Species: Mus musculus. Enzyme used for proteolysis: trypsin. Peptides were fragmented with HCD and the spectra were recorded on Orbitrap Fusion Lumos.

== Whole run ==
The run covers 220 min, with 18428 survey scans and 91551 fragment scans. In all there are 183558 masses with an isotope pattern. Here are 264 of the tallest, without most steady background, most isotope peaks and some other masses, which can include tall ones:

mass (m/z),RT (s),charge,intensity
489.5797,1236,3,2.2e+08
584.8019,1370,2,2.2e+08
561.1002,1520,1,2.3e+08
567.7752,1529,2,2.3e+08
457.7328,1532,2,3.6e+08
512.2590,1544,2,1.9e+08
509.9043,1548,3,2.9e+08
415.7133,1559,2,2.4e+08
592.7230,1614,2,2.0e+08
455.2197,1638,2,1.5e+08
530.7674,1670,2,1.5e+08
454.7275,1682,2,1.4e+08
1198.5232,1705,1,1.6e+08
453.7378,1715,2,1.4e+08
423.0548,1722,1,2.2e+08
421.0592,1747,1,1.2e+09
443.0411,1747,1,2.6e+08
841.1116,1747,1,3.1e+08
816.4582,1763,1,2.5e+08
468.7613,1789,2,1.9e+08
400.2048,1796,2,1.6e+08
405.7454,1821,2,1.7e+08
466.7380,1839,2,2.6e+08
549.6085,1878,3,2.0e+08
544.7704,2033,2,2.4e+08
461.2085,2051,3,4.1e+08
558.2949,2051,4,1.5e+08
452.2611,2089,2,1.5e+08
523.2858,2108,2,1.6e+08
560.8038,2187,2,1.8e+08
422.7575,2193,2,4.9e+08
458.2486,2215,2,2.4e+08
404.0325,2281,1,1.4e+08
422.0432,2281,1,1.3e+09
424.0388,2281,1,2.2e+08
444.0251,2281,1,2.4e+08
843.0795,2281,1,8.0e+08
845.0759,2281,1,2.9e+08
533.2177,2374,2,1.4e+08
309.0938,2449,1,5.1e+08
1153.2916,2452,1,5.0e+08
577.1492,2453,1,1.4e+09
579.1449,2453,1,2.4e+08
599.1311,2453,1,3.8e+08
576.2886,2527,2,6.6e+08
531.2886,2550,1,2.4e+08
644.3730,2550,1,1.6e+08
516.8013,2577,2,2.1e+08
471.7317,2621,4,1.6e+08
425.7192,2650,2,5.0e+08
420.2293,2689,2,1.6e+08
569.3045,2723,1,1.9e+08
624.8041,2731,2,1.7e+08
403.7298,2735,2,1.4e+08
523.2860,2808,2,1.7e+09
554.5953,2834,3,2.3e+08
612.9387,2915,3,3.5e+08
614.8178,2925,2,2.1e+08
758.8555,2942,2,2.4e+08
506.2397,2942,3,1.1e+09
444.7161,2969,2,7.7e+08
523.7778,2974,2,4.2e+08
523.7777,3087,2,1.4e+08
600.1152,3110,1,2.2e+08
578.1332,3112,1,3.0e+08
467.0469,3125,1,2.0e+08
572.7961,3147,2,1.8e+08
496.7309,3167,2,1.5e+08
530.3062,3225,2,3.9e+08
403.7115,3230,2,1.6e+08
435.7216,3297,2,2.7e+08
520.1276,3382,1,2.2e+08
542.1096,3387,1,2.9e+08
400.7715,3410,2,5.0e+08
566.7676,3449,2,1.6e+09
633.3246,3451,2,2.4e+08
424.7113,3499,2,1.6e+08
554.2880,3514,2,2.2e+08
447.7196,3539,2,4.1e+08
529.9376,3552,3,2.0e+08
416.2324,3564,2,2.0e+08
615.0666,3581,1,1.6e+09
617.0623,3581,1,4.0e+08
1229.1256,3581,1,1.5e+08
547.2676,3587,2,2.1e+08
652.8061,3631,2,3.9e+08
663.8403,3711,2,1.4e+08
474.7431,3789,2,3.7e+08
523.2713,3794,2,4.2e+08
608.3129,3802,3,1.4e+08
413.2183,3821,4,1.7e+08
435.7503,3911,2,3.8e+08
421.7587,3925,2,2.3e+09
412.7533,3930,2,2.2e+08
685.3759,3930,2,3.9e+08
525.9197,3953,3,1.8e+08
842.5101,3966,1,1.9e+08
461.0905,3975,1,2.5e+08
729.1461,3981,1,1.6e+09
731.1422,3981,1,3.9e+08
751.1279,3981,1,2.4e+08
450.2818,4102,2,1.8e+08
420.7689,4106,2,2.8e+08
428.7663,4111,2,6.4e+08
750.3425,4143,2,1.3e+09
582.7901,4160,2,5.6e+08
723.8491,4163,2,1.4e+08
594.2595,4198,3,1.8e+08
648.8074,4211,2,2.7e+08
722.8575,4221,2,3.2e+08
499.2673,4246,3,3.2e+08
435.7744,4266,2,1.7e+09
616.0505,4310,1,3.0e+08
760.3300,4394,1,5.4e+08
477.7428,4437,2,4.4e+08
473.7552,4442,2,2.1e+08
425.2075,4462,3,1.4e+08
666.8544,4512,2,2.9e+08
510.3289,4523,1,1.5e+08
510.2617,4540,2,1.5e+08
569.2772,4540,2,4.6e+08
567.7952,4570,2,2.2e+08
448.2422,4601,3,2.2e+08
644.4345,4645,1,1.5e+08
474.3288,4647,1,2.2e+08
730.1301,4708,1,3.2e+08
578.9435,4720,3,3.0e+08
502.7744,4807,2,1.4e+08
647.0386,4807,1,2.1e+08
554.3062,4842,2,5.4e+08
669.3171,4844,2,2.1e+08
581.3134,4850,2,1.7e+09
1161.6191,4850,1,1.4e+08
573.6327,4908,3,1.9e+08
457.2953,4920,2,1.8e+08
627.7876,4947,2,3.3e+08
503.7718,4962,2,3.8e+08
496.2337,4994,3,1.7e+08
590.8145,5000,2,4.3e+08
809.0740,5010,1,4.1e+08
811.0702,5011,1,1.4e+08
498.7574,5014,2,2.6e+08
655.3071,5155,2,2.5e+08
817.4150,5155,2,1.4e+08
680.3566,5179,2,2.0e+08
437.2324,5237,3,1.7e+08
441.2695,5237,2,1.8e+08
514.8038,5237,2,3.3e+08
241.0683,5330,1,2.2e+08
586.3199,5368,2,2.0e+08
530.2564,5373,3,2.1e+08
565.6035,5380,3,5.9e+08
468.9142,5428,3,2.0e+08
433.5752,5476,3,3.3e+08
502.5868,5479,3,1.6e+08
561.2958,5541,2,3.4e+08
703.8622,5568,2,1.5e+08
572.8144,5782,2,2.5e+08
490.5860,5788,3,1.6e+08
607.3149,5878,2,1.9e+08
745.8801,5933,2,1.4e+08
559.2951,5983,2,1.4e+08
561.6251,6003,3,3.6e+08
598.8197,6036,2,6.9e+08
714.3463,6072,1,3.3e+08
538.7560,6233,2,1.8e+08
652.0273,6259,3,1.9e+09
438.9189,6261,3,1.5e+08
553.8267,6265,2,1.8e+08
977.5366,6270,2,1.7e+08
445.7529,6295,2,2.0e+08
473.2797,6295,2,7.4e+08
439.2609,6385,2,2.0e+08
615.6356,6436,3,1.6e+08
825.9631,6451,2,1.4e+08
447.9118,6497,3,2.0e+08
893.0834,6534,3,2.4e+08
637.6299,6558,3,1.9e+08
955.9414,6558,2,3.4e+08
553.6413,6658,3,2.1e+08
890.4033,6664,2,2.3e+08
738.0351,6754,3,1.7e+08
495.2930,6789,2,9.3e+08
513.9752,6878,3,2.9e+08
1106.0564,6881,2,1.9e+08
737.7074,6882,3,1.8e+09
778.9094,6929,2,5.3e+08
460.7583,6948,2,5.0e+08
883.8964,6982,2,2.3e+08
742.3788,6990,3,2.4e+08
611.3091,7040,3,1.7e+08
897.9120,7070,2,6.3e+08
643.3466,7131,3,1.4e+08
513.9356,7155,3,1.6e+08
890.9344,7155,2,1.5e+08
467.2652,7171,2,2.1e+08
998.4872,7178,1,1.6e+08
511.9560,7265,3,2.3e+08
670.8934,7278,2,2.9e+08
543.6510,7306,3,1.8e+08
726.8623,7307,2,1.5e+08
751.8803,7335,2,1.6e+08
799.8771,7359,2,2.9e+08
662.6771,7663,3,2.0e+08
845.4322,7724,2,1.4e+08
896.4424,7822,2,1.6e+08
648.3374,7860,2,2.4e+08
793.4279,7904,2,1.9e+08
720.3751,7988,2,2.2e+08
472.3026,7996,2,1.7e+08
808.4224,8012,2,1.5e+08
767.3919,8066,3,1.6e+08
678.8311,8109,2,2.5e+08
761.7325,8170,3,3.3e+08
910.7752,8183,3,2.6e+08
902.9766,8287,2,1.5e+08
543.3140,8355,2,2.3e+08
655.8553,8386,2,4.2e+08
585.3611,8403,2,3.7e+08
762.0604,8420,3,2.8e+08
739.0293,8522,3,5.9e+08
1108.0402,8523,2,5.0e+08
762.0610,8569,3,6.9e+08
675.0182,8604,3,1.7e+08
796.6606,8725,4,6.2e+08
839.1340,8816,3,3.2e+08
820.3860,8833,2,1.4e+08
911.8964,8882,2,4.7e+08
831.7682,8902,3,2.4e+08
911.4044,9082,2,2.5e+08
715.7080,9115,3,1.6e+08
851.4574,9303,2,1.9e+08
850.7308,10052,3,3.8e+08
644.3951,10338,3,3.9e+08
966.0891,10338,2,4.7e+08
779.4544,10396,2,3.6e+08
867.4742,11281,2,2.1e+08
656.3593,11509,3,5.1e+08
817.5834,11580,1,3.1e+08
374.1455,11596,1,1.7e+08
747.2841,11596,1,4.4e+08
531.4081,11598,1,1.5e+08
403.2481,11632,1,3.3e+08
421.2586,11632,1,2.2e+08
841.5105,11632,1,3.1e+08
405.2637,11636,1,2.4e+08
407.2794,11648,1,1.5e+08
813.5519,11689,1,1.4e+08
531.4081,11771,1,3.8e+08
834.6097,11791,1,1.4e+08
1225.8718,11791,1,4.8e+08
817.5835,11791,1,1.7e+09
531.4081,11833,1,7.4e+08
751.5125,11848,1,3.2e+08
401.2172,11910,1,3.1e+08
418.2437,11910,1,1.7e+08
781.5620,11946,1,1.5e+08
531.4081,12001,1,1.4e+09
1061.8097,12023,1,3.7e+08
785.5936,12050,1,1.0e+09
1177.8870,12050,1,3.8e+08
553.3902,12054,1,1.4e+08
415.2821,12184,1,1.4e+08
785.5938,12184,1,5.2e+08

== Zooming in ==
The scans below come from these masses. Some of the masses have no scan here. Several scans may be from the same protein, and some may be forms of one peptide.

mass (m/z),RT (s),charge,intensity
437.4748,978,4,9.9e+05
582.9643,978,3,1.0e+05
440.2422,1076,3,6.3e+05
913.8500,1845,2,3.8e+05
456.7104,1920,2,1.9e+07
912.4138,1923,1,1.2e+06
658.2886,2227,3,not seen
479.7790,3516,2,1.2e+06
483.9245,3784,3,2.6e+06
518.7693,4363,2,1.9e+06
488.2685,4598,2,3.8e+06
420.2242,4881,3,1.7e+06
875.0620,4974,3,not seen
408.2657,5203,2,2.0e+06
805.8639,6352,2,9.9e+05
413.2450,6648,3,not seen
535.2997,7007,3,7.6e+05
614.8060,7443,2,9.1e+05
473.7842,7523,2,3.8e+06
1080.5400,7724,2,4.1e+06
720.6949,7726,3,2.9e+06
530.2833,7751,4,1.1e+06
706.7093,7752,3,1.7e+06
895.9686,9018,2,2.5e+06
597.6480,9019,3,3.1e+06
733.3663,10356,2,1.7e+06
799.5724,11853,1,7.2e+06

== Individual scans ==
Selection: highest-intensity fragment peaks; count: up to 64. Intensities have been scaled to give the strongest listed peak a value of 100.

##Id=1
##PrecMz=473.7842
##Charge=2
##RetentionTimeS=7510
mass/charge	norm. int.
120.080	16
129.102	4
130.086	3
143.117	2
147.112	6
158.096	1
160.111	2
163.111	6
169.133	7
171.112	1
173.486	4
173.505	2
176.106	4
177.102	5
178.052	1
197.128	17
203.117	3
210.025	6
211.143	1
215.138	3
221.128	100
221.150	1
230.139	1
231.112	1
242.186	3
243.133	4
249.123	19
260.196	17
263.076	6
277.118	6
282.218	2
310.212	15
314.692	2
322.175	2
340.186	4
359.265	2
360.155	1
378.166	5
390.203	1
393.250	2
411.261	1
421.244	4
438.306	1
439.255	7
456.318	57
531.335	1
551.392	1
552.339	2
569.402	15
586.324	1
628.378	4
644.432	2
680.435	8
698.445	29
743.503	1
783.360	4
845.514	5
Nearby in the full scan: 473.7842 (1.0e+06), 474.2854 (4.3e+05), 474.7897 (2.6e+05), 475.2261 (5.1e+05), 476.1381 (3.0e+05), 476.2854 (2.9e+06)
Proposed sequence: TFEIPVIK [99%]
Peak assignments:
- 120.080: immonium F
- 129.102: y1-H2O
- 130.086: y1-NH3
- 147.112: y1
- 169.133: int PV-CO
- 197.128: int PV
- 211.143: int IP
- 215.138: int EI-CO
- 221.128: a2
- 231.112: b2-H2O
- 242.186: y2-H2O
- 243.133: int EI
- 249.123: b2
- 260.196: y2
- 277.118: int FE
- 310.212: int IPV
- 322.175: int EIP-H2O
- 340.186: int EIP
- 359.265: y3
- 360.155: b3-H2O
- 378.166: b3
- 390.203: int FEI
- 438.306: y4-H2O
- 439.255: int EIPV
- 456.318: y4
- 569.402: y5
- 680.435: y6-H2O
- 698.445: y6
- 845.514: y7

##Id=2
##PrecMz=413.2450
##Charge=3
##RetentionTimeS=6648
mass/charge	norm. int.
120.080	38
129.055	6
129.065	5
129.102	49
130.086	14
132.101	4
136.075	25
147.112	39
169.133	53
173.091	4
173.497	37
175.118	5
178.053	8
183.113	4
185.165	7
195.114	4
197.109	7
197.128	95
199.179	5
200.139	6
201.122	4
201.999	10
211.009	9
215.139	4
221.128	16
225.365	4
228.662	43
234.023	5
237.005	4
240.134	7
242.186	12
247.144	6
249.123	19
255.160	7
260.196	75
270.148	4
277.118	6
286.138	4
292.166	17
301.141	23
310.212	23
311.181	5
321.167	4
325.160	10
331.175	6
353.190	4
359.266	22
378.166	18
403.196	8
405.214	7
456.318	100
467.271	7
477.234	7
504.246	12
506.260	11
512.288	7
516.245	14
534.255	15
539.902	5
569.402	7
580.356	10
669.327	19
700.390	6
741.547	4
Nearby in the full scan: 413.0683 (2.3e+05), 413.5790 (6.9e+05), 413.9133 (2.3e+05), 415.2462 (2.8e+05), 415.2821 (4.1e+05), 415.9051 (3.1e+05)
Against scan 1, the neutral mass is about 291.16 Da heavier. Shared peaks include scan 1's y1, y2, y3, y4 and y5. Shifted by that mass: scan 1's b3 to 669.327 (b5 here).
Proposed sequence: YKTFEIPVIK [99%]
Peak assignments:
- 120.080: immonium F
- 129.102: y1-H2O
- 130.086: y1-NH3
- 136.075: immonium Y
- 147.112: y1
- 197.109: b3++
- 228.662: y4++
- 242.186: y2-H2O
- 260.196: y2
- 292.166: b2
- 310.212: int IPV
- 359.266: y3
- 378.166: int TFE
- 456.318: y4
- 506.260: int KTFE
- 569.402: y5
- 669.327: b5

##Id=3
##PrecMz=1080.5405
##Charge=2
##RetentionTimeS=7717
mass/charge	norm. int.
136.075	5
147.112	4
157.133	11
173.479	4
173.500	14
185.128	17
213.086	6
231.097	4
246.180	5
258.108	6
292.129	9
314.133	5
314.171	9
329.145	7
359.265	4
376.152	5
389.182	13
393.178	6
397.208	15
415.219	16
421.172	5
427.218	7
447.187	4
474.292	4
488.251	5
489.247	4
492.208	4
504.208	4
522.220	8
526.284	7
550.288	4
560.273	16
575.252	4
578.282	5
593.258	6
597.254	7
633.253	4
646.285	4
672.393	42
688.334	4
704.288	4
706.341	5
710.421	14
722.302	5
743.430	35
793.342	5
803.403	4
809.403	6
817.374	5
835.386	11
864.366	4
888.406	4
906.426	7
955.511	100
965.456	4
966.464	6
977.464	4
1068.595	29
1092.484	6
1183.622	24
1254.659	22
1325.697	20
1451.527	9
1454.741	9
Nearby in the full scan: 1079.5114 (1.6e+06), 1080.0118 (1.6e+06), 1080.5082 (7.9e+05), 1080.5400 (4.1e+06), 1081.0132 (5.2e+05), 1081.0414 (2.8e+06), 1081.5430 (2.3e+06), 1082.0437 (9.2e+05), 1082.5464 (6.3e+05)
Proposed sequence: AIETYQEAADLPDAPTDLVK [99%]
Peak assignments:
- 136.075: immonium Y
- 147.112: y1
- 157.133: a2
- 185.128: b2
- 213.086: int PD
- 231.097: int ET
- 246.180: y2
- 258.108: int QE
- 292.129: int YQ
- 314.133: int PTD
- 314.171: b3
- 329.145: int QEA
- 359.265: y3
- 393.178: int TYQ
- 397.208: b4-H2O
- 415.219: b4
- 421.172: int YQE
- 427.218: int PTDL
- 474.292: y4
- 492.208: int YQEA
- 522.220: int ETYQ
- 526.284: y10-NH3++
- 550.288: a5
- 560.273: b5-H2O
- 578.282: b5
- 597.254: int PDAPTD
- 672.393: y6
- 688.334: b6-H2O
- 706.341: b6
- 743.430: y7
- 817.374: b7-H2O
- 835.386: b7
- 888.406: b8-H2O
- 906.426: b8
- 955.511: y9
- 977.464: b9
- 1068.595: y10
- 1092.484: b10
- 1183.622: y11
- 1254.659: y12
- 1325.697: y13
- 1454.741: y14

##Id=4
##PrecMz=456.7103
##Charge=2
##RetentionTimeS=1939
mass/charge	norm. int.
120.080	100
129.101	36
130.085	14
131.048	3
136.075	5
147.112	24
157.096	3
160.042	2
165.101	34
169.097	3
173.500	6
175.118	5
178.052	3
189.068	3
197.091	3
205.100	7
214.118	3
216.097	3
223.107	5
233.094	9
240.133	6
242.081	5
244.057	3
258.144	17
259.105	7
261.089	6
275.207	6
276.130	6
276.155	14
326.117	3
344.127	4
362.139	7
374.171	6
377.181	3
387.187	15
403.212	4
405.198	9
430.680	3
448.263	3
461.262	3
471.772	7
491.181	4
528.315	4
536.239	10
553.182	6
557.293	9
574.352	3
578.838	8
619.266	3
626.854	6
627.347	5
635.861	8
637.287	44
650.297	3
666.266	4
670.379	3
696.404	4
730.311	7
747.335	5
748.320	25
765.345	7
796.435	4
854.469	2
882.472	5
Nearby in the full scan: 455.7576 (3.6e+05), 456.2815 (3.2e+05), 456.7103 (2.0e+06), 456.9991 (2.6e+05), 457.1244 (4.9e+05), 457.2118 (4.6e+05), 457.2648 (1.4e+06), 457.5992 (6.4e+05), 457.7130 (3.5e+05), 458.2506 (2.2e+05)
Proposed sequence: FQTMEEK [99%]
Peak assignments:
- 120.080: immonium F
- 129.101: y1-H2O
- 130.085: y1-NH3
- 147.112: y1
- 205.100: int TM-CO
- 233.094: int TM
- 258.144: y2-H2O
- 259.105: b2-NH3
- 261.089: int ME
- 276.130: b2
- 276.155: y2
- 344.127: int TME-H2O
- 362.139: int TME
- 374.171: y6-H2O++
- 377.181: b3
- 387.187: y3-H2O
- 405.198: y3
- 491.181: int TMEE
- 536.239: y4
- 637.287: y5
- 747.335: y6-H2O
- 748.320: y6-NH3
- 765.345: y6

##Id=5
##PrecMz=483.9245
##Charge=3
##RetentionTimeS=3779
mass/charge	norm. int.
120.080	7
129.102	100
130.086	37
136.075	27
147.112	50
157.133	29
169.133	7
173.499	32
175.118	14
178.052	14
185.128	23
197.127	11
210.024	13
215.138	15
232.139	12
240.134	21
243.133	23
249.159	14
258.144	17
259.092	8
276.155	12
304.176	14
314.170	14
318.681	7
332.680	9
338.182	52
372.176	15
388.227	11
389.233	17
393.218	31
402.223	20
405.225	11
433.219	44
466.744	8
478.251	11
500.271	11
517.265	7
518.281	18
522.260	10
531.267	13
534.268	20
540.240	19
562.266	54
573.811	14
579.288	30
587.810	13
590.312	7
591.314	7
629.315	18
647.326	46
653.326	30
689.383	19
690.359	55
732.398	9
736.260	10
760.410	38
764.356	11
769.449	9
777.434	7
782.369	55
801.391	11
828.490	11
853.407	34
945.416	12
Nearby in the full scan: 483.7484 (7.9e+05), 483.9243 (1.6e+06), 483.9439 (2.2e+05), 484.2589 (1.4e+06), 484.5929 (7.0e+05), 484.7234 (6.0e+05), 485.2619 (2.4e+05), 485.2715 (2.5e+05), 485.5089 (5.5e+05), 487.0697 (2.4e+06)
Proposed sequence: RFEEKLEELEK [99%]
Peak assignments:
- 120.080: immonium F
- 129.102: y1-H2O
- 130.086: y1-NH3
- 147.112: y1
- 215.138: int LE-CO
- 243.133: int LE
- 258.144: y2-H2O
- 259.092: int EE
- 276.155: y2
- 304.176: b2
- 372.176: int LEE
- 389.233: y3
- 393.218: b6-H2O++
- 402.223: b6++
- 405.225: a3
- 433.219: b3
- 466.744: b7++
- 478.251: prec-NH3+++
- 500.271: y4-H2O
- 518.281: y4
- 522.260: b8-H2O++
- 531.267: b8++
- 534.268: a4
- 562.266: b4
- 579.288: b9-NH3++
- 587.810: b9++
- 629.315: y5-H2O
- 647.326: y5
- 690.359: b5
- 760.410: y6

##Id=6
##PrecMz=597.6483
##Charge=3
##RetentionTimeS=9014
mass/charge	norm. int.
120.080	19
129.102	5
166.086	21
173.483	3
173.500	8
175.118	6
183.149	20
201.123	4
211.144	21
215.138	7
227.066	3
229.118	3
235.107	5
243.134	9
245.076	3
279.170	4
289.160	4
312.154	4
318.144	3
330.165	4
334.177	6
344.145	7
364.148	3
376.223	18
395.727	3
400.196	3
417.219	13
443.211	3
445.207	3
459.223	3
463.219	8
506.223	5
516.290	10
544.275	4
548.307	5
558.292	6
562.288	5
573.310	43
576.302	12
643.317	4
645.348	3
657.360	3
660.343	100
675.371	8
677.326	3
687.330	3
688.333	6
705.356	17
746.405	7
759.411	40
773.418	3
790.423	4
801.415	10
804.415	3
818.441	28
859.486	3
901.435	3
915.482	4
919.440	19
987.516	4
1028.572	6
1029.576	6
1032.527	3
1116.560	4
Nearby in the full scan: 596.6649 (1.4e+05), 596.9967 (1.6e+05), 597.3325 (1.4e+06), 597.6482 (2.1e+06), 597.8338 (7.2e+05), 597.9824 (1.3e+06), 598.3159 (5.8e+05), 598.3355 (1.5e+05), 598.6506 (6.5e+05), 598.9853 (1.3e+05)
Proposed sequence: IESFVVEDIVSGVQNR [99%]
Peak assignments:
- 120.080: immonium F
- 175.118: y1
- 201.123: int VE-CO
- 215.138: a2
- 227.066: int ED-H2O
- 229.118: int VE
- 235.107: int SF
- 243.134: b2
- 245.076: int ED
- 289.160: y2
- 312.154: b3-H2O
- 330.165: b3
- 334.177: int SFV
- 344.145: int VED
- 364.148: int ESF
- 400.196: y3-NH3
- 417.219: y3
- 443.211: int VVED
- 459.223: b4-H2O
- 463.219: int ESFV
- 516.290: y4
- 548.307: a5
- 558.292: b5-H2O
- 573.310: y5
- 576.302: b5
- 643.317: y6-NH3
- 657.360: b6-H2O
- 660.343: y6
- 675.371: b6
- 759.411: y7
- 804.415: b7
- 901.435: b8-H2O
- 919.440: b8
- 987.516: y9
- 1032.527: b9
- 1116.560: y10

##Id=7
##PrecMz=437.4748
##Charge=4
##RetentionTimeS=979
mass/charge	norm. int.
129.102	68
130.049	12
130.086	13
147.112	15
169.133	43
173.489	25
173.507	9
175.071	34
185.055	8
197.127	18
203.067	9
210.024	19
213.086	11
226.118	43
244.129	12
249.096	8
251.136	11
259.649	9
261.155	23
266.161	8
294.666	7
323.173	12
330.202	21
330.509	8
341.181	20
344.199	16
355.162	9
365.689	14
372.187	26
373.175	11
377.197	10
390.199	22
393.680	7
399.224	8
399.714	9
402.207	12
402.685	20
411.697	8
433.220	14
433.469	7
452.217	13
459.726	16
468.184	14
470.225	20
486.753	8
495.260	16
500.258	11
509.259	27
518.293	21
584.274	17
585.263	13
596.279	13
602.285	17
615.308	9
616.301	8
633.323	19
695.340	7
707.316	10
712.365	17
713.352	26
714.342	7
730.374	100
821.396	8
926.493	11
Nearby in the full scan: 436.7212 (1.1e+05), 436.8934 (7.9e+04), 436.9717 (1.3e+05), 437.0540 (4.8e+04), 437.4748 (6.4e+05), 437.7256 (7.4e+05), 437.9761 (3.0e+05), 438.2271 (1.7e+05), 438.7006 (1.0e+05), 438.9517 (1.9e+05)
Proposed sequence: DSQHKPQPVPDKENK [99%]
Peak assignments:
- 129.102: y1-H2O
- 130.086: y1-NH3
- 147.112: y1
- 169.133: int PV-CO
- 175.071: a2
- 185.055: b2-H2O
- 197.127: int PV
- 203.067: b2
- 213.086: int PD
- 226.118: int PQ
- 244.129: y6+++
- 251.136: y4-NH3++
- 259.649: y4++
- 261.155: y2
- 266.161: int HK
- 323.173: int PQP
- 341.181: int PDK
- 365.689: y6++
- 372.187: b10+++
- 373.175: y3-NH3
- 390.199: y3
- 402.685: b7-NH3++
- 433.220: prec-NH3++++
- 433.469: prec-NH3++++ iso1
- 459.726: b8++
- 468.184: b4
- 470.225: int PDKE
- 500.258: b9-H2O++
- 509.259: b9++
- 518.293: y4
- 596.279: b5
- 615.308: b11++
- 616.301: y5-NH3
- 633.323: y5
- 712.365: y6-H2O
- 713.352: y6-NH3
- 730.374: y6
- 821.396: b7
- 926.493: y8

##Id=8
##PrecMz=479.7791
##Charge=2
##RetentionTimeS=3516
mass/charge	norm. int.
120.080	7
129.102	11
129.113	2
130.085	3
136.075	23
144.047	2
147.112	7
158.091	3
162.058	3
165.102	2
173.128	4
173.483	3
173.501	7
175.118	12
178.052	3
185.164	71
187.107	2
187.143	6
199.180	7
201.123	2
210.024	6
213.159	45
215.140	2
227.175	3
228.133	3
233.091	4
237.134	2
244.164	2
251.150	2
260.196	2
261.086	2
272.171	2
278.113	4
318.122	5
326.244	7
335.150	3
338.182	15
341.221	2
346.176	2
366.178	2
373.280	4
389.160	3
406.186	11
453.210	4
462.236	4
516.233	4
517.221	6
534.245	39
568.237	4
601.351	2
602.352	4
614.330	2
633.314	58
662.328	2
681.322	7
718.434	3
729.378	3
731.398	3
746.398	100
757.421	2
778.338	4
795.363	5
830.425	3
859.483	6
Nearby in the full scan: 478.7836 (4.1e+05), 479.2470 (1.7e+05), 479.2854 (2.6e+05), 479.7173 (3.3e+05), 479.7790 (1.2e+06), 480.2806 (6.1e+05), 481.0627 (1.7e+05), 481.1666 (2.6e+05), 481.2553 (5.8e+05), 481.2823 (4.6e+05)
Proposed sequence: VIIVQAC(cam)R [99%]
Peak assignments:
- 129.113: immonium R
- 158.091: y1-NH3
- 175.118: y1
- 185.164: a2
- 199.180: int II-CO
- 213.159: b2
- 227.175: int II
- 228.133: int VQ
- 318.122: y2-NH3
- 326.244: b3
- 335.150: y2
- 341.221: int IVQ
- 389.160: y3-NH3
- 406.186: y3
- 516.233: y4-H2O
- 517.221: y4-NH3
- 534.245: y4
- 633.314: y5
- 729.378: y6-NH3
- 746.398: y6
- 859.483: y7
Likely also present: YNLDDYR, 2+, precursor 479.72. Ions: b2 278.113, y2 338.182, y3 453.210, y4 568.237, y5 681.322, y6 795.363

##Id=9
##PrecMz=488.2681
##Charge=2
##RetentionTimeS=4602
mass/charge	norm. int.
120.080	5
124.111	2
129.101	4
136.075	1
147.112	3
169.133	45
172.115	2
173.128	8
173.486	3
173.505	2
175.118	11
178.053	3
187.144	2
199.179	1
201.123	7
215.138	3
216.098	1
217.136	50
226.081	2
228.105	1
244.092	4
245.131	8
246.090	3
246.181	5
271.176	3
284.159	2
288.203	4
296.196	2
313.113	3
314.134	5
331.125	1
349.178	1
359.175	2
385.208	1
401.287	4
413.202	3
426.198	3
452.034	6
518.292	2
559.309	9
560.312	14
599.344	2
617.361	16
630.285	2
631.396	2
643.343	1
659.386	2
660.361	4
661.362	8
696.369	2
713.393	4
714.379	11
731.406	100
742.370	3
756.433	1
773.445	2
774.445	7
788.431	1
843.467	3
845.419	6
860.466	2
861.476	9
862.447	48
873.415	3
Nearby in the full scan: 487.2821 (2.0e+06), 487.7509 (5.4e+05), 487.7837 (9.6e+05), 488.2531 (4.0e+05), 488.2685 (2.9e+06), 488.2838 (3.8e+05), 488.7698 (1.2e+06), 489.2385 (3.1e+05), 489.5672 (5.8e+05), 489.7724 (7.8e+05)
Proposed sequence: IMNESILR [99%]
Peak assignments:
- 173.128: int SI-CO
- 175.118: y1
- 201.123: int SI
- 216.098: int NE-CO
- 217.136: a2
- 226.081: int NE-H2O
- 244.092: int NE
- 245.131: b2
- 246.090: int MN
- 271.176: y2-NH3
- 288.203: y2
- 313.113: int NES-H2O
- 331.125: int NES
- 359.175: b3
- 401.287: y3
- 599.344: y5-H2O
- 617.361: y5
- 713.393: y6-H2O
- 714.379: y6-NH3
- 731.406: y6
- 845.419: y7-NH3
- 862.447: y7

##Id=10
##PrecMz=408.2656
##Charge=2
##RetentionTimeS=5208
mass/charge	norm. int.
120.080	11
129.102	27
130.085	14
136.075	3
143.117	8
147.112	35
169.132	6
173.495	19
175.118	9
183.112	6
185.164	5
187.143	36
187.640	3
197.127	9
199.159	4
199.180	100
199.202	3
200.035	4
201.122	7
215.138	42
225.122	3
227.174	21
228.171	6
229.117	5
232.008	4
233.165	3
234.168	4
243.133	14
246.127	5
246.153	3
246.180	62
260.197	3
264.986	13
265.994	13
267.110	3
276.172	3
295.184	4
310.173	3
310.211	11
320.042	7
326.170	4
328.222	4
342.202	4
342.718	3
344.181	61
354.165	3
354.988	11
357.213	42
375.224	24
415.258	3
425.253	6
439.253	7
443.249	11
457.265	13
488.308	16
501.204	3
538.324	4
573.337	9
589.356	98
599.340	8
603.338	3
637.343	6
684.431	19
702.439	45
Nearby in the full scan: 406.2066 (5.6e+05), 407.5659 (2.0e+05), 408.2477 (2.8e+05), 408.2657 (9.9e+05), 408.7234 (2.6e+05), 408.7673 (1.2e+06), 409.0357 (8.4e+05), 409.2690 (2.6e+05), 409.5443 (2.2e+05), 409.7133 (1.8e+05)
Proposed sequence: ILTIEVK [90%]
Peak assignments:
- 129.102: y1-H2O
- 130.085: y1-NH3
- 147.112: y1
- 187.143: int LT-CO
- 197.127: int LT-H2O
- 199.180: a2
- 201.122: int EV-CO
- 215.138: int LT
- 225.122: int IE-H2O
- 227.174: b2
- 228.171: y2-H2O
- 229.117: int EV
- 243.133: int IE
- 246.180: y2
- 295.184: y5++
- 310.211: b3-H2O
- 326.170: int TIE-H2O
- 328.222: b3
- 342.202: int IEV
- 342.718: y6-H2O++
- 344.181: int TIE
- 357.213: y3-H2O
- 375.224: y3
- 443.249: int TIEV
- 457.265: int LTIE
- 488.308: y4
- 589.356: y5
- 684.431: y6-H2O
- 702.439: y6

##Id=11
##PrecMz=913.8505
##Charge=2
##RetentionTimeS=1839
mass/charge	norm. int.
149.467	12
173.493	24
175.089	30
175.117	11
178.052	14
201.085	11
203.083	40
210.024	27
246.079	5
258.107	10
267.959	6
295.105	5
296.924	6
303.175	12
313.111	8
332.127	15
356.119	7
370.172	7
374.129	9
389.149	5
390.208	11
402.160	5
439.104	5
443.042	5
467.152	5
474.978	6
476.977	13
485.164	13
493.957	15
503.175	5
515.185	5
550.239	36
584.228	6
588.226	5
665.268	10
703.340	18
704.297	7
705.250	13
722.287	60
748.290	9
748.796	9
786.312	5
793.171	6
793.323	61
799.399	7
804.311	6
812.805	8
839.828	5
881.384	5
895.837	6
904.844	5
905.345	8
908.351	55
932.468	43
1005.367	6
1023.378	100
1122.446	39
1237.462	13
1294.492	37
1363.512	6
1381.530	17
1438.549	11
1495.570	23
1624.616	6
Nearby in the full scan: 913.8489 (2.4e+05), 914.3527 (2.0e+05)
Proposed sequence: MAEGGSGDVDDAGDC(cam)SGAR [99%]
Peak assignments:
- 175.089: a2
- 175.117: y1
- 201.085: int AE
- 203.083: b2
- 258.107: int AEG
- 303.175: y3
- 332.127: b3
- 389.149: b4
- 390.208: y4
- 515.185: b6-H2O
- 550.239: y5
- 665.268: y6
- 705.250: b8
- 722.287: y7
- 748.290: y16++
- 748.796: y16++ iso1
- 786.312: b9-H2O
- 793.323: y8
- 804.311: b9
- 812.805: y17++
- 904.844: prec-H2O++
- 905.345: prec-NH3++
- 908.351: y9
- 1005.367: y10-H2O
- 1023.378: y10
- 1122.446: y11
- 1237.462: y12
- 1294.492: y13
- 1363.512: y14-H2O
- 1381.530: y14
- 1438.549: y15
- 1495.570: y16
- 1624.616: y17

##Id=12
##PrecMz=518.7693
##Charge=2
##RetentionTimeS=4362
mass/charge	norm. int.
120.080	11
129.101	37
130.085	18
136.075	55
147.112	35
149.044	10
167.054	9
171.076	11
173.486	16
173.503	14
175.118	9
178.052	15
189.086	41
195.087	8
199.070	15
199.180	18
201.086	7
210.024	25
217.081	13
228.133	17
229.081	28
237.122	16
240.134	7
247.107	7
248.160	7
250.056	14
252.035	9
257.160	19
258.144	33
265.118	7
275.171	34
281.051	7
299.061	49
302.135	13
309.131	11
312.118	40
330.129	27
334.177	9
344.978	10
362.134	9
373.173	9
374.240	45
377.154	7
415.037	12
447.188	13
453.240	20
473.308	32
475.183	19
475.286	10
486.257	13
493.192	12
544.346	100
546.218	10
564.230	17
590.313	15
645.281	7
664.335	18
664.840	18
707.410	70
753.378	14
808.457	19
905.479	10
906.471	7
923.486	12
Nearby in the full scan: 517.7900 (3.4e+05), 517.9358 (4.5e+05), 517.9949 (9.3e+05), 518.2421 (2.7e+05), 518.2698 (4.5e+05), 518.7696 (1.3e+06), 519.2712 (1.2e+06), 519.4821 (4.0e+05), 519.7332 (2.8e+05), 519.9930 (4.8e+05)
Proposed sequence: (ac)-ADTYAVVQK [99%]
Peak assignments:
- 129.101: y1-H2O
- 130.085: y1-NH3
- 136.075: immonium Y
- 147.112: y1
- 189.086: int DT-CO
- 199.070: int DT-H2O
- 201.086: a2
- 217.081: int DT
- 228.133: int VQ
- 229.081: b2
- 237.122: int TY-CO
- 247.107: int TY-H2O
- 257.160: y2-H2O
- 258.144: y2-NH3
- 265.118: int TY
- 275.171: y2
- 302.135: a3
- 312.118: b3-H2O
- 330.129: b3
- 334.177: int YAV
- 374.240: y3
- 453.240: y8-H2O++
- 473.308: y4
- 475.183: b4-H2O
- 493.192: b4
- 544.346: y5
- 546.218: b5-H2O
- 564.230: b5
- 645.281: b6-H2O
- 707.410: y6
- 808.457: y7
- 905.479: y8-H2O
- 923.486: y8

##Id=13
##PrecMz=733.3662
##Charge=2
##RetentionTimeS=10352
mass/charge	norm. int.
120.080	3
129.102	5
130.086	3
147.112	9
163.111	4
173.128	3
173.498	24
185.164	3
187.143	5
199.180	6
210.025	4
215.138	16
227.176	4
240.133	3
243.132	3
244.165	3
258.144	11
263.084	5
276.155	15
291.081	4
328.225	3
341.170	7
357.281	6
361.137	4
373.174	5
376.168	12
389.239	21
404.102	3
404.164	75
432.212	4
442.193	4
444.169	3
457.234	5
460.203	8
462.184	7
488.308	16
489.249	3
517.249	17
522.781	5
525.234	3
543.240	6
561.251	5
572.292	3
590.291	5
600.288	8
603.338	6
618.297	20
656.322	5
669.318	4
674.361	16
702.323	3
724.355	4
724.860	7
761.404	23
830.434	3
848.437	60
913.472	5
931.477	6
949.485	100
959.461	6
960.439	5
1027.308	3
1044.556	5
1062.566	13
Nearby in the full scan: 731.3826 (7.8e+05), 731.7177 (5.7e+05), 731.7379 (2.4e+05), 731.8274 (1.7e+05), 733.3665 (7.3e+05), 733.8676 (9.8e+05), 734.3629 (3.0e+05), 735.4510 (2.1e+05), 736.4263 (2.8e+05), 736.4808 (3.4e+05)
Proposed sequence: C(pyrocam)FLLTSSADVIEK [75%]
Peak assignments:
- 120.080: immonium F
- 129.102: y1-H2O
- 130.086: y1-NH3
- 147.112: y1
- 187.143: int LT-CO
- 199.180: int LL-CO
- 215.138: int LT
- 227.176: int LL
- 243.132: int IE
- 258.144: y2-H2O
- 263.084: a2
- 276.155: y2
- 291.081: b2
- 328.225: int LLT
- 361.137: int SSAD
- 373.174: int SADV
- 376.168: a3
- 389.239: y3
- 404.164: b3
- 488.308: y4
- 517.249: b4
- 522.781: y10-H2O++
- 600.288: b5-H2O
- 603.338: y5
- 618.297: b5
- 724.355: prec-H2O++
- 724.860: prec-NH3++
- 761.404: y7
- 830.434: y8-H2O
- 848.437: y8
- 931.477: y9-H2O
- 949.485: y9
- 1044.556: y10-H2O
- 1062.566: y10

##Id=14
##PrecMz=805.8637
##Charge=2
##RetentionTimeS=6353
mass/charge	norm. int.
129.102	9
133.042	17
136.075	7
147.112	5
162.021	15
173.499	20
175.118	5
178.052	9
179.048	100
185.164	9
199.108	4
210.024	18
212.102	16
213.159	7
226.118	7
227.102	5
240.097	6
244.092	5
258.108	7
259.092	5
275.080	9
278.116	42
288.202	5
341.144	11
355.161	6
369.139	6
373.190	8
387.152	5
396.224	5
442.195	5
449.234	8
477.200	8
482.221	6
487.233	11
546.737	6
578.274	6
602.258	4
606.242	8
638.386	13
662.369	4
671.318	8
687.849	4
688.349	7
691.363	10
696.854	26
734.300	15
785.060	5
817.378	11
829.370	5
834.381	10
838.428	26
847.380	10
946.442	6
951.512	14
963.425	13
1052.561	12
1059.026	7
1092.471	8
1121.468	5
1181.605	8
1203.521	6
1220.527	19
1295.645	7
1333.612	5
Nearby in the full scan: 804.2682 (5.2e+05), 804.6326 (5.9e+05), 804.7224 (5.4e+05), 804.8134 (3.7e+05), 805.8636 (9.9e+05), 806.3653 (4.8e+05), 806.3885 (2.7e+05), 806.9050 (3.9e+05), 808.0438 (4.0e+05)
Proposed sequence: VLC(cam)NPSYEEQLVC(cam) [99%]
Peak assignments:
- 133.042: immonium C(cam)
- 136.075: immonium Y
- 179.048: y1
- 185.164: a2
- 213.159: b2
- 278.116: y2
- 369.139: int EEQ-H2O
- 373.190: b3
- 387.152: int EEQ
- 477.200: int PSYE
- 487.233: b4
- 606.242: int PSYEE
- 671.318: b6
- 734.300: int PSYEEQ
- 834.381: b7
- 963.425: b8
- 1092.471: b9
- 1220.527: b10
- 1333.612: b11
Likely also present: MSPNETLFLESTNK, 2+, precursor 805.89. Ions: y1 147.112, y4 449.234, y5 578.274, y6 691.363, y7 838.428, y8 951.512, y9 1052.561, y10 1181.605, y11 1295.645

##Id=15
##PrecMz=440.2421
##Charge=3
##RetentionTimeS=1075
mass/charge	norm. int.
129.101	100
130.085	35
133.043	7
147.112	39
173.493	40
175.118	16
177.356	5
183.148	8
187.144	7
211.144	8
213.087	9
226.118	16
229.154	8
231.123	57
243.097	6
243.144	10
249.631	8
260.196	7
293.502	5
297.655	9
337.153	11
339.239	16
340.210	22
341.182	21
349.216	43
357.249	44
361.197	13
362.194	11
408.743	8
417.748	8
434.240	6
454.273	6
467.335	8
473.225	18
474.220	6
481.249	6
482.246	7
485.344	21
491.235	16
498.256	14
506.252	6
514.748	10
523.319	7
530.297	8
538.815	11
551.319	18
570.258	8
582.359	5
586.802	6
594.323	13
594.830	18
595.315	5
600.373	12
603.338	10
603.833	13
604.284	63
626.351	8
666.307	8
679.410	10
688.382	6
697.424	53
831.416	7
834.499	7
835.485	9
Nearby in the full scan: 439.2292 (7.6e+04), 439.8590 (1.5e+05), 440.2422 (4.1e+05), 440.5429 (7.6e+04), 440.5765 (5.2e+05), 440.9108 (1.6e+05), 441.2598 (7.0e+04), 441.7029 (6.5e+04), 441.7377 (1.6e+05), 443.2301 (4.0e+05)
Proposed sequence: (ac)-AENKHPDKPLK [99%]
Peak assignments:
- 129.101: y1-H2O
- 130.085: y1-NH3
- 147.112: y1
- 183.148: int PL-CO
- 211.144: int PL
- 213.087: int PD
- 243.097: b2
- 243.144: int NK
- 260.196: y2
- 339.239: y3-H2O
- 340.210: y6-H2O++
- 341.182: int PDK
- 349.216: y6++
- 357.249: y3
- 408.743: y7-H2O++
- 417.748: y7++
- 434.240: prec-H2O+++
- 467.335: y4-H2O
- 473.225: b8-NH3++
- 485.344: y4
- 530.297: y9-NH3++
- 538.815: y9++
- 551.319: int PDKPL
- 582.359: y5-H2O
- 586.802: b10++
- 594.323: y10-H2O++
- 594.830: y10-NH3++
- 600.373: y5
- 603.338: y10++
- 604.284: b5-H2O
- 679.410: y6-H2O
- 697.424: y6
- 834.499: y7

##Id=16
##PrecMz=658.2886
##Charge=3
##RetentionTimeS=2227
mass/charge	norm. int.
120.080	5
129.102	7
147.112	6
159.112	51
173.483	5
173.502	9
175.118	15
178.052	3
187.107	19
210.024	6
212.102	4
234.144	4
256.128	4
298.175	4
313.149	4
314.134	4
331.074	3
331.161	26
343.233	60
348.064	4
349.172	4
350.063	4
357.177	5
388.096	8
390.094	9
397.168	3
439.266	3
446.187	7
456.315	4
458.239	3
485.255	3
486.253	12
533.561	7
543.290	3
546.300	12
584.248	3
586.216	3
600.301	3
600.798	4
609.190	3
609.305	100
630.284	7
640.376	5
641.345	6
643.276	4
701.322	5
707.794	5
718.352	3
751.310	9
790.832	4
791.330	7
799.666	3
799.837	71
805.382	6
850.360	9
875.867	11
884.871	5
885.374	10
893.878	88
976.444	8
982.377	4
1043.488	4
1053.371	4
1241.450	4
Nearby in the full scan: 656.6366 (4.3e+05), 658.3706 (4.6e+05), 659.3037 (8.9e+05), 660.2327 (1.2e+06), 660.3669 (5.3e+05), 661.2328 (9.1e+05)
Proposed sequence: SVSTPSEAGSQDSGDGAVGSR with a sodium ion in place of a proton (+21.982 Da); the site is not settled [90%]
Peak assignments:
- 159.112: a2
- 175.118: y1
- 187.107: b2
- 256.128: b3-H2O
- 314.134: int PSE
- 357.177: b4-H2O
- 546.300: y6
- 643.276: y14++
- 701.322: y8-NH3
- 707.794: y15++
- 718.352: y8
- 751.310: y16++
- 790.832: y17-H2O++
- 791.330: y17-NH3++
- 799.837: y17++
- 805.382: y9
- 850.360: y18++
- 884.871: y19-H2O++
- 885.374: y19-H2O++ iso1
- 893.878: y19++

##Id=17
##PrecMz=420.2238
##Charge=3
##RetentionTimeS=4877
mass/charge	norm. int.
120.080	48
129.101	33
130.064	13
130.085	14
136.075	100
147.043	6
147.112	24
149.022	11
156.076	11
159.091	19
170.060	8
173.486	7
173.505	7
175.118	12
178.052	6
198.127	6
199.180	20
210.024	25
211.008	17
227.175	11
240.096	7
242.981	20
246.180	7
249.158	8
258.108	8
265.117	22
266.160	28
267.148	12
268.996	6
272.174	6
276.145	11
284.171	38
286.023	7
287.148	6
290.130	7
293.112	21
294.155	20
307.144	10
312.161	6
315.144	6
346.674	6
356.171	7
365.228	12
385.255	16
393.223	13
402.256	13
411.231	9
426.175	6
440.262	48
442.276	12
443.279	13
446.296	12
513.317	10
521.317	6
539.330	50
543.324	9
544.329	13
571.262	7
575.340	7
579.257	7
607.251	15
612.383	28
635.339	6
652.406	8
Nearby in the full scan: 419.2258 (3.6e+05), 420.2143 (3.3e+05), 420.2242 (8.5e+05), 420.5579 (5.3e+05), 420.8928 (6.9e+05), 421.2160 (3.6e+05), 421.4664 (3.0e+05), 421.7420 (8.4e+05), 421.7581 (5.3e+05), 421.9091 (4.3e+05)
Proposed sequence: YEQWIVGVHK [99%]
Peak assignments:
- 129.101: y1-H2O
- 130.085: y1-NH3
- 136.075: immonium Y
- 147.112: y1
- 159.091: immonium W
- 265.117: a2
- 266.160: y2-H2O
- 267.148: y2-NH3
- 284.171: y2
- 293.112: b2
- 294.155: int GVH
- 365.228: y3-H2O
- 393.223: int VGVH
- 411.231: y7-NH3++
- 440.262: y4
- 539.330: y5
- 579.257: a4
- 607.251: b4
- 652.406: y6

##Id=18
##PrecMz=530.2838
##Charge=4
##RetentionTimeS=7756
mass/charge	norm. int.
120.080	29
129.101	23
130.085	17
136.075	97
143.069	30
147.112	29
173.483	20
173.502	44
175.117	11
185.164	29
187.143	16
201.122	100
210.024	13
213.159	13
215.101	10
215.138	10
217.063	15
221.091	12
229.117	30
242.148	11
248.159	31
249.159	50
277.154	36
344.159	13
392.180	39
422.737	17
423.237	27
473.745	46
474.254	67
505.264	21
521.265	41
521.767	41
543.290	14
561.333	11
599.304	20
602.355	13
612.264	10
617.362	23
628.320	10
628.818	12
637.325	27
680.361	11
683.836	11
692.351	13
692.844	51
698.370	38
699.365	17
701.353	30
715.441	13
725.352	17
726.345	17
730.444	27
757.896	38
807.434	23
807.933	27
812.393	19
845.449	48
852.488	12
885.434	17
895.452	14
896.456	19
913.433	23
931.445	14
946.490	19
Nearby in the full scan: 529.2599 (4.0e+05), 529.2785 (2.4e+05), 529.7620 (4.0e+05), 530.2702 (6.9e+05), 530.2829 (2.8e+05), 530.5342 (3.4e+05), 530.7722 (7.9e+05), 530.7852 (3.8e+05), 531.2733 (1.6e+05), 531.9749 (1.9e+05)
Proposed sequence: DLYLVLQEEYHLKPETK [99%]
Peak assignments:
- 129.101: y1-H2O
- 130.085: y1-NH3
- 136.075: immonium Y
- 147.112: y1
- 185.164: int LV-CO
- 201.122: a2
- 213.159: int LV
- 229.117: b2
- 242.148: int LQ
- 248.159: y2
- 249.159: int LY-CO
- 277.154: int LY
- 392.180: b3
- 474.254: y4
- 505.264: b4
- 602.355: y5
- 628.320: y10-H2O++
- 628.818: y10-NH3++
- 637.325: y10++
- 692.351: y11-H2O++
- 692.844: y11-NH3++
- 701.353: y11++
- 715.441: y6
- 757.896: y12++
- 807.434: y13++
- 807.933: y13++ iso1
- 852.488: y7

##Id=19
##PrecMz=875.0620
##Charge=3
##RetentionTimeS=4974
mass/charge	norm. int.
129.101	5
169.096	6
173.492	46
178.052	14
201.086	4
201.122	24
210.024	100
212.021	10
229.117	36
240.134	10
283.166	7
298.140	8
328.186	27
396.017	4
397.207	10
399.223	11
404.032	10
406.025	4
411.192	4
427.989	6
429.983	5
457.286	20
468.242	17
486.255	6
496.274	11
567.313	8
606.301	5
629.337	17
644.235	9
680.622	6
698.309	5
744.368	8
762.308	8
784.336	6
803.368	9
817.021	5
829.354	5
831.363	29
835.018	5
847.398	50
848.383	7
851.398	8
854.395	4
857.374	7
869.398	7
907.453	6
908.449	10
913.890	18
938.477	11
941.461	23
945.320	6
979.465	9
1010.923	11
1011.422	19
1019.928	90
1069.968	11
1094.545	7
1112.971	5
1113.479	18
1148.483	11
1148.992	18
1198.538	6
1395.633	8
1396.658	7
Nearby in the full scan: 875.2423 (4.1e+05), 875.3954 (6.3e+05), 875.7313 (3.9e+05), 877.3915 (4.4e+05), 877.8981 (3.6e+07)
Proposed sequence: DLVASVPDMQGDGEDNHVDGDKGPR [99%]
Peak assignments:
- 201.122: a2
- 229.117: b2
- 328.186: b3
- 399.223: b4
- 457.286: y4
- 468.242: b5-H2O
- 486.255: b5
- 567.313: b6-H2O
- 629.337: y6
- 644.235: int PDMQGD
- 698.309: y13++
- 744.368: y7
- 784.336: y15++
- 848.383: y16++
- 869.398: prec-NH3+++
- 913.890: y17++
- 1010.923: y19-H2O++
- 1011.422: y19-NH3++
- 1019.928: y19++
- 1094.545: y10
- 1112.971: y21++
- 1148.483: y22++
- 1148.992: y22++ iso1
- 1395.633: y13

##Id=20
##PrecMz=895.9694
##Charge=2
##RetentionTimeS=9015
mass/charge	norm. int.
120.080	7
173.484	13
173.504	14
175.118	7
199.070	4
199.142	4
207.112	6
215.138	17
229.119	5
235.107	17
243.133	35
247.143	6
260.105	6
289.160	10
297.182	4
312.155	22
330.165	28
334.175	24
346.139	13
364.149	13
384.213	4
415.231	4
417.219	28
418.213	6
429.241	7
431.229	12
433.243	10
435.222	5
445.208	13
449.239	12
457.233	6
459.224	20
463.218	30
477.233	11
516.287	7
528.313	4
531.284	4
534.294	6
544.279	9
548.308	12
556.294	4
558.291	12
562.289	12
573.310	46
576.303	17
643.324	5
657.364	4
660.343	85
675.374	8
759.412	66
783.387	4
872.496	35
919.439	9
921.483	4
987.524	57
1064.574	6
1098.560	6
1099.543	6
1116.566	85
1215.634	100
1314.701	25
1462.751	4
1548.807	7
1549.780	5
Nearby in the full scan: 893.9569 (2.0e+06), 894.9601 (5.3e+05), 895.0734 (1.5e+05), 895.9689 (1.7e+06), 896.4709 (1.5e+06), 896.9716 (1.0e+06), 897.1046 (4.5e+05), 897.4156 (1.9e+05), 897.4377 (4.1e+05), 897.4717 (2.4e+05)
The same neutral mass as scan 6, at another charge and at about the same time. Shared peaks include that scan's y2, y3, y4, y5, y6, y7, y9 and y10.
Proposed sequence: IESFVVEDIVSGVQNR [99%]
Peak assignments:
- 120.080: immonium F
- 175.118: y1
- 199.142: int VV
- 207.112: int SF-CO
- 215.138: a2
- 229.119: int VE
- 235.107: int SF
- 243.133: b2
- 247.143: int FV
- 289.160: y2
- 312.155: b3-H2O
- 330.165: b3
- 334.175: int SFV
- 346.139: int ESF-H2O
- 364.149: int ESF
- 417.219: y3
- 433.243: int SFVV
- 449.239: a4
- 457.233: int VEDI
- 459.224: b4-H2O
- 463.218: int ESFV
- 477.233: b4
- 516.287: y4
- 548.308: a5
- 558.291: b5-H2O
- 573.310: y5
- 576.303: b5
- 657.364: b6-H2O
- 660.343: y6
- 675.374: b6
- 759.412: y7
- 872.496: y8
- 919.439: b8
- 987.524: y9
- 1098.560: y10-H2O
- 1099.543: y10-NH3
- 1116.566: y10
- 1215.634: y11
- 1314.701: y12
- 1548.807: y14

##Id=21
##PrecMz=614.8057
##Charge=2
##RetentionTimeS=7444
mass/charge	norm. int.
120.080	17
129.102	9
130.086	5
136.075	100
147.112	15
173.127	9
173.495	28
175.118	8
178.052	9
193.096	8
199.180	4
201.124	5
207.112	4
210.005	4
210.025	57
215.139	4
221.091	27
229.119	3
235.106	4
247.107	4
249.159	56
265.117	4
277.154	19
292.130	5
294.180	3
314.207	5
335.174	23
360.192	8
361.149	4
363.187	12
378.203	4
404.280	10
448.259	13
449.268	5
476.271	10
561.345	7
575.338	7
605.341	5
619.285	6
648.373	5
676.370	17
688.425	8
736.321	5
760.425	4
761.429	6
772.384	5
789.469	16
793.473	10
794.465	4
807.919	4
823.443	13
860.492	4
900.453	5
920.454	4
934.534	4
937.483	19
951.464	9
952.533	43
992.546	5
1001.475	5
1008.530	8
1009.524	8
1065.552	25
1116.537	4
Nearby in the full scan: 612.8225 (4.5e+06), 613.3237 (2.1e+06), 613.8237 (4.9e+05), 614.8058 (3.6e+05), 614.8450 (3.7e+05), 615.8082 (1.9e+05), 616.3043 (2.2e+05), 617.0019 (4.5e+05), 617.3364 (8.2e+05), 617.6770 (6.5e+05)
Proposed sequence: YGANFDIIGMK [99%]
Peak assignments:
- 120.080: immonium F
- 129.102: y1-H2O
- 130.086: y1-NH3
- 136.075: immonium Y
- 147.112: y1
- 193.096: a2
- 201.124: int DI-CO
- 221.091: b2
- 229.119: int DI
- 292.130: b3
- 335.174: y3
- 448.259: y4
- 561.345: y5
- 676.370: y6
- 823.443: y7
- 920.454: y8-NH3
- 937.483: y8
- 951.464: b9
- 1008.530: y9
- 1065.552: y10

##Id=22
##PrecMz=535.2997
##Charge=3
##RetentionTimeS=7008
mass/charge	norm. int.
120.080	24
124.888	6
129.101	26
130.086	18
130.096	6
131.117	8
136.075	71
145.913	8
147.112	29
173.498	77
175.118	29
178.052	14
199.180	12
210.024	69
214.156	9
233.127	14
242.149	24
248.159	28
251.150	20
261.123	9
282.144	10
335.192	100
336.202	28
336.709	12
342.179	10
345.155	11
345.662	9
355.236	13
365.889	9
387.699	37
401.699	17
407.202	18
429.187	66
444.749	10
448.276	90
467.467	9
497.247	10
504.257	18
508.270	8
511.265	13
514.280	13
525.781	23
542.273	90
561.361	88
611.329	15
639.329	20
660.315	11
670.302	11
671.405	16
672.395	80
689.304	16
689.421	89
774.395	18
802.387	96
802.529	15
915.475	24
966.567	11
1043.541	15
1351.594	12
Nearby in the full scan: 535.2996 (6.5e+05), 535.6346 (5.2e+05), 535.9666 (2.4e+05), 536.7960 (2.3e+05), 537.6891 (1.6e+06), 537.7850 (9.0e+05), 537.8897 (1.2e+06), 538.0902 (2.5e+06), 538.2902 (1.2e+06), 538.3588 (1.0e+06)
Proposed sequence: YQHLPYIQIISTK [99%]
Peak assignments:
- 129.101: y1-H2O
- 130.086: y1-NH3
- 136.075: immonium Y
- 147.112: y1
- 214.156: int IQ-CO
- 233.127: int PY-CO
- 242.149: int IQ
- 248.159: y2
- 251.150: int HL
- 261.123: int PY
- 335.192: y3
- 336.202: y6-H2O++
- 355.236: int IQI
- 401.699: b6++
- 429.187: b3
- 448.276: y4
- 511.265: int HLPY
- 514.280: a4
- 542.273: b4
- 561.361: y5
- 611.329: a5
- 639.329: b5
- 671.405: y6-H2O
- 672.395: y6-NH3
- 689.421: y6
- 774.395: a6
- 802.387: b6
- 915.475: b7
- 1043.541: b8

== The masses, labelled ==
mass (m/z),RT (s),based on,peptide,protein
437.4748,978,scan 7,DSQHKPQPVPDKENK,Rigi
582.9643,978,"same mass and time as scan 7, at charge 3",DSQHKPQPVPDKENK,Rigi
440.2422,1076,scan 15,(ac)-AENKHPDKPLK,Casp4
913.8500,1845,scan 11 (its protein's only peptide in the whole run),MAEGGSGDVDDAGDC(cam)SGAR,Armcx3 (rests on one peptide)
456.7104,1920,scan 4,FQTMEEK,Rpl3
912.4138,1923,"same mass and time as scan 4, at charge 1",FQTMEEK,Rpl3
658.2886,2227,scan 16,"SVSTPSEAGSQDSGDGAVGSR plus a sodium ion in place of a proton (+21.982 Da), site not determined",Dync1i2
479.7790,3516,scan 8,VIIVQAC(cam)R,Casp4
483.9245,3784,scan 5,RFEEKLEELEK,Rigi
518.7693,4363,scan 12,(ac)-ADTYAVVQK,Ptpn18
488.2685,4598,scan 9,IMNESILR,Rigi
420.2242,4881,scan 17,YEQWIVGVHK,Rigi
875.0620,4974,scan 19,DLVASVPDMQGDGEDNHVDGDKGPR,Drap1
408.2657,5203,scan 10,ILTIEVK,-
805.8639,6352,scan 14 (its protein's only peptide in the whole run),VLC(cam)NPSYEEQLVC(cam),Ms4a6b (rests on one peptide)
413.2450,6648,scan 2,YKTFEIPVIK,Rigi
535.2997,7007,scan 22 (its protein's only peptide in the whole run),YQHLPYIQIISTK,Inpp5k (rests on one peptide)
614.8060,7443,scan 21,YGANFDIIGMK,Casp4
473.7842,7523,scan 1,TFEIPVIK,Rigi
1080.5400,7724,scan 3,AIETYQEAADLPDAPTDLVK,Asph
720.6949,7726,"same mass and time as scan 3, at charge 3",AIETYQEAADLPDAPTDLVK,Asph
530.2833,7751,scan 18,DLYLVLQEEYHLKPETK,Rigi
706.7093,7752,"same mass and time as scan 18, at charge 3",DLYLVLQEEYHLKPETK,Rigi
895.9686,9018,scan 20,IESFVVEDIVSGVQNR,Rigi
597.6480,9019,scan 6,IESFVVEDIVSGVQNR,Rigi
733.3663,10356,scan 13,C(pyrocam)FLLTSSADVIEK (uncertain),"Rigi, if the peptide is right"
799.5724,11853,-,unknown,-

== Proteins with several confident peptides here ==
- Scans 1, 2, 5, 6, 7, 9, 17, 18 and 20: 8 peptides of Antiviral innate immune response receptor RIG-I (Rigi, Q6Q899). These scans cover residues 510-519, 590-600, 614-630, 761-768, 793-807 and 880-905 of its 926 residues. Scan 13 may belong here too.
- Scans 8, 15 and 21: 3 peptides of Caspase-4 (Casp4, P70343). These scans cover residues 2-12, 149-159 and 248-255 of its 373 residues.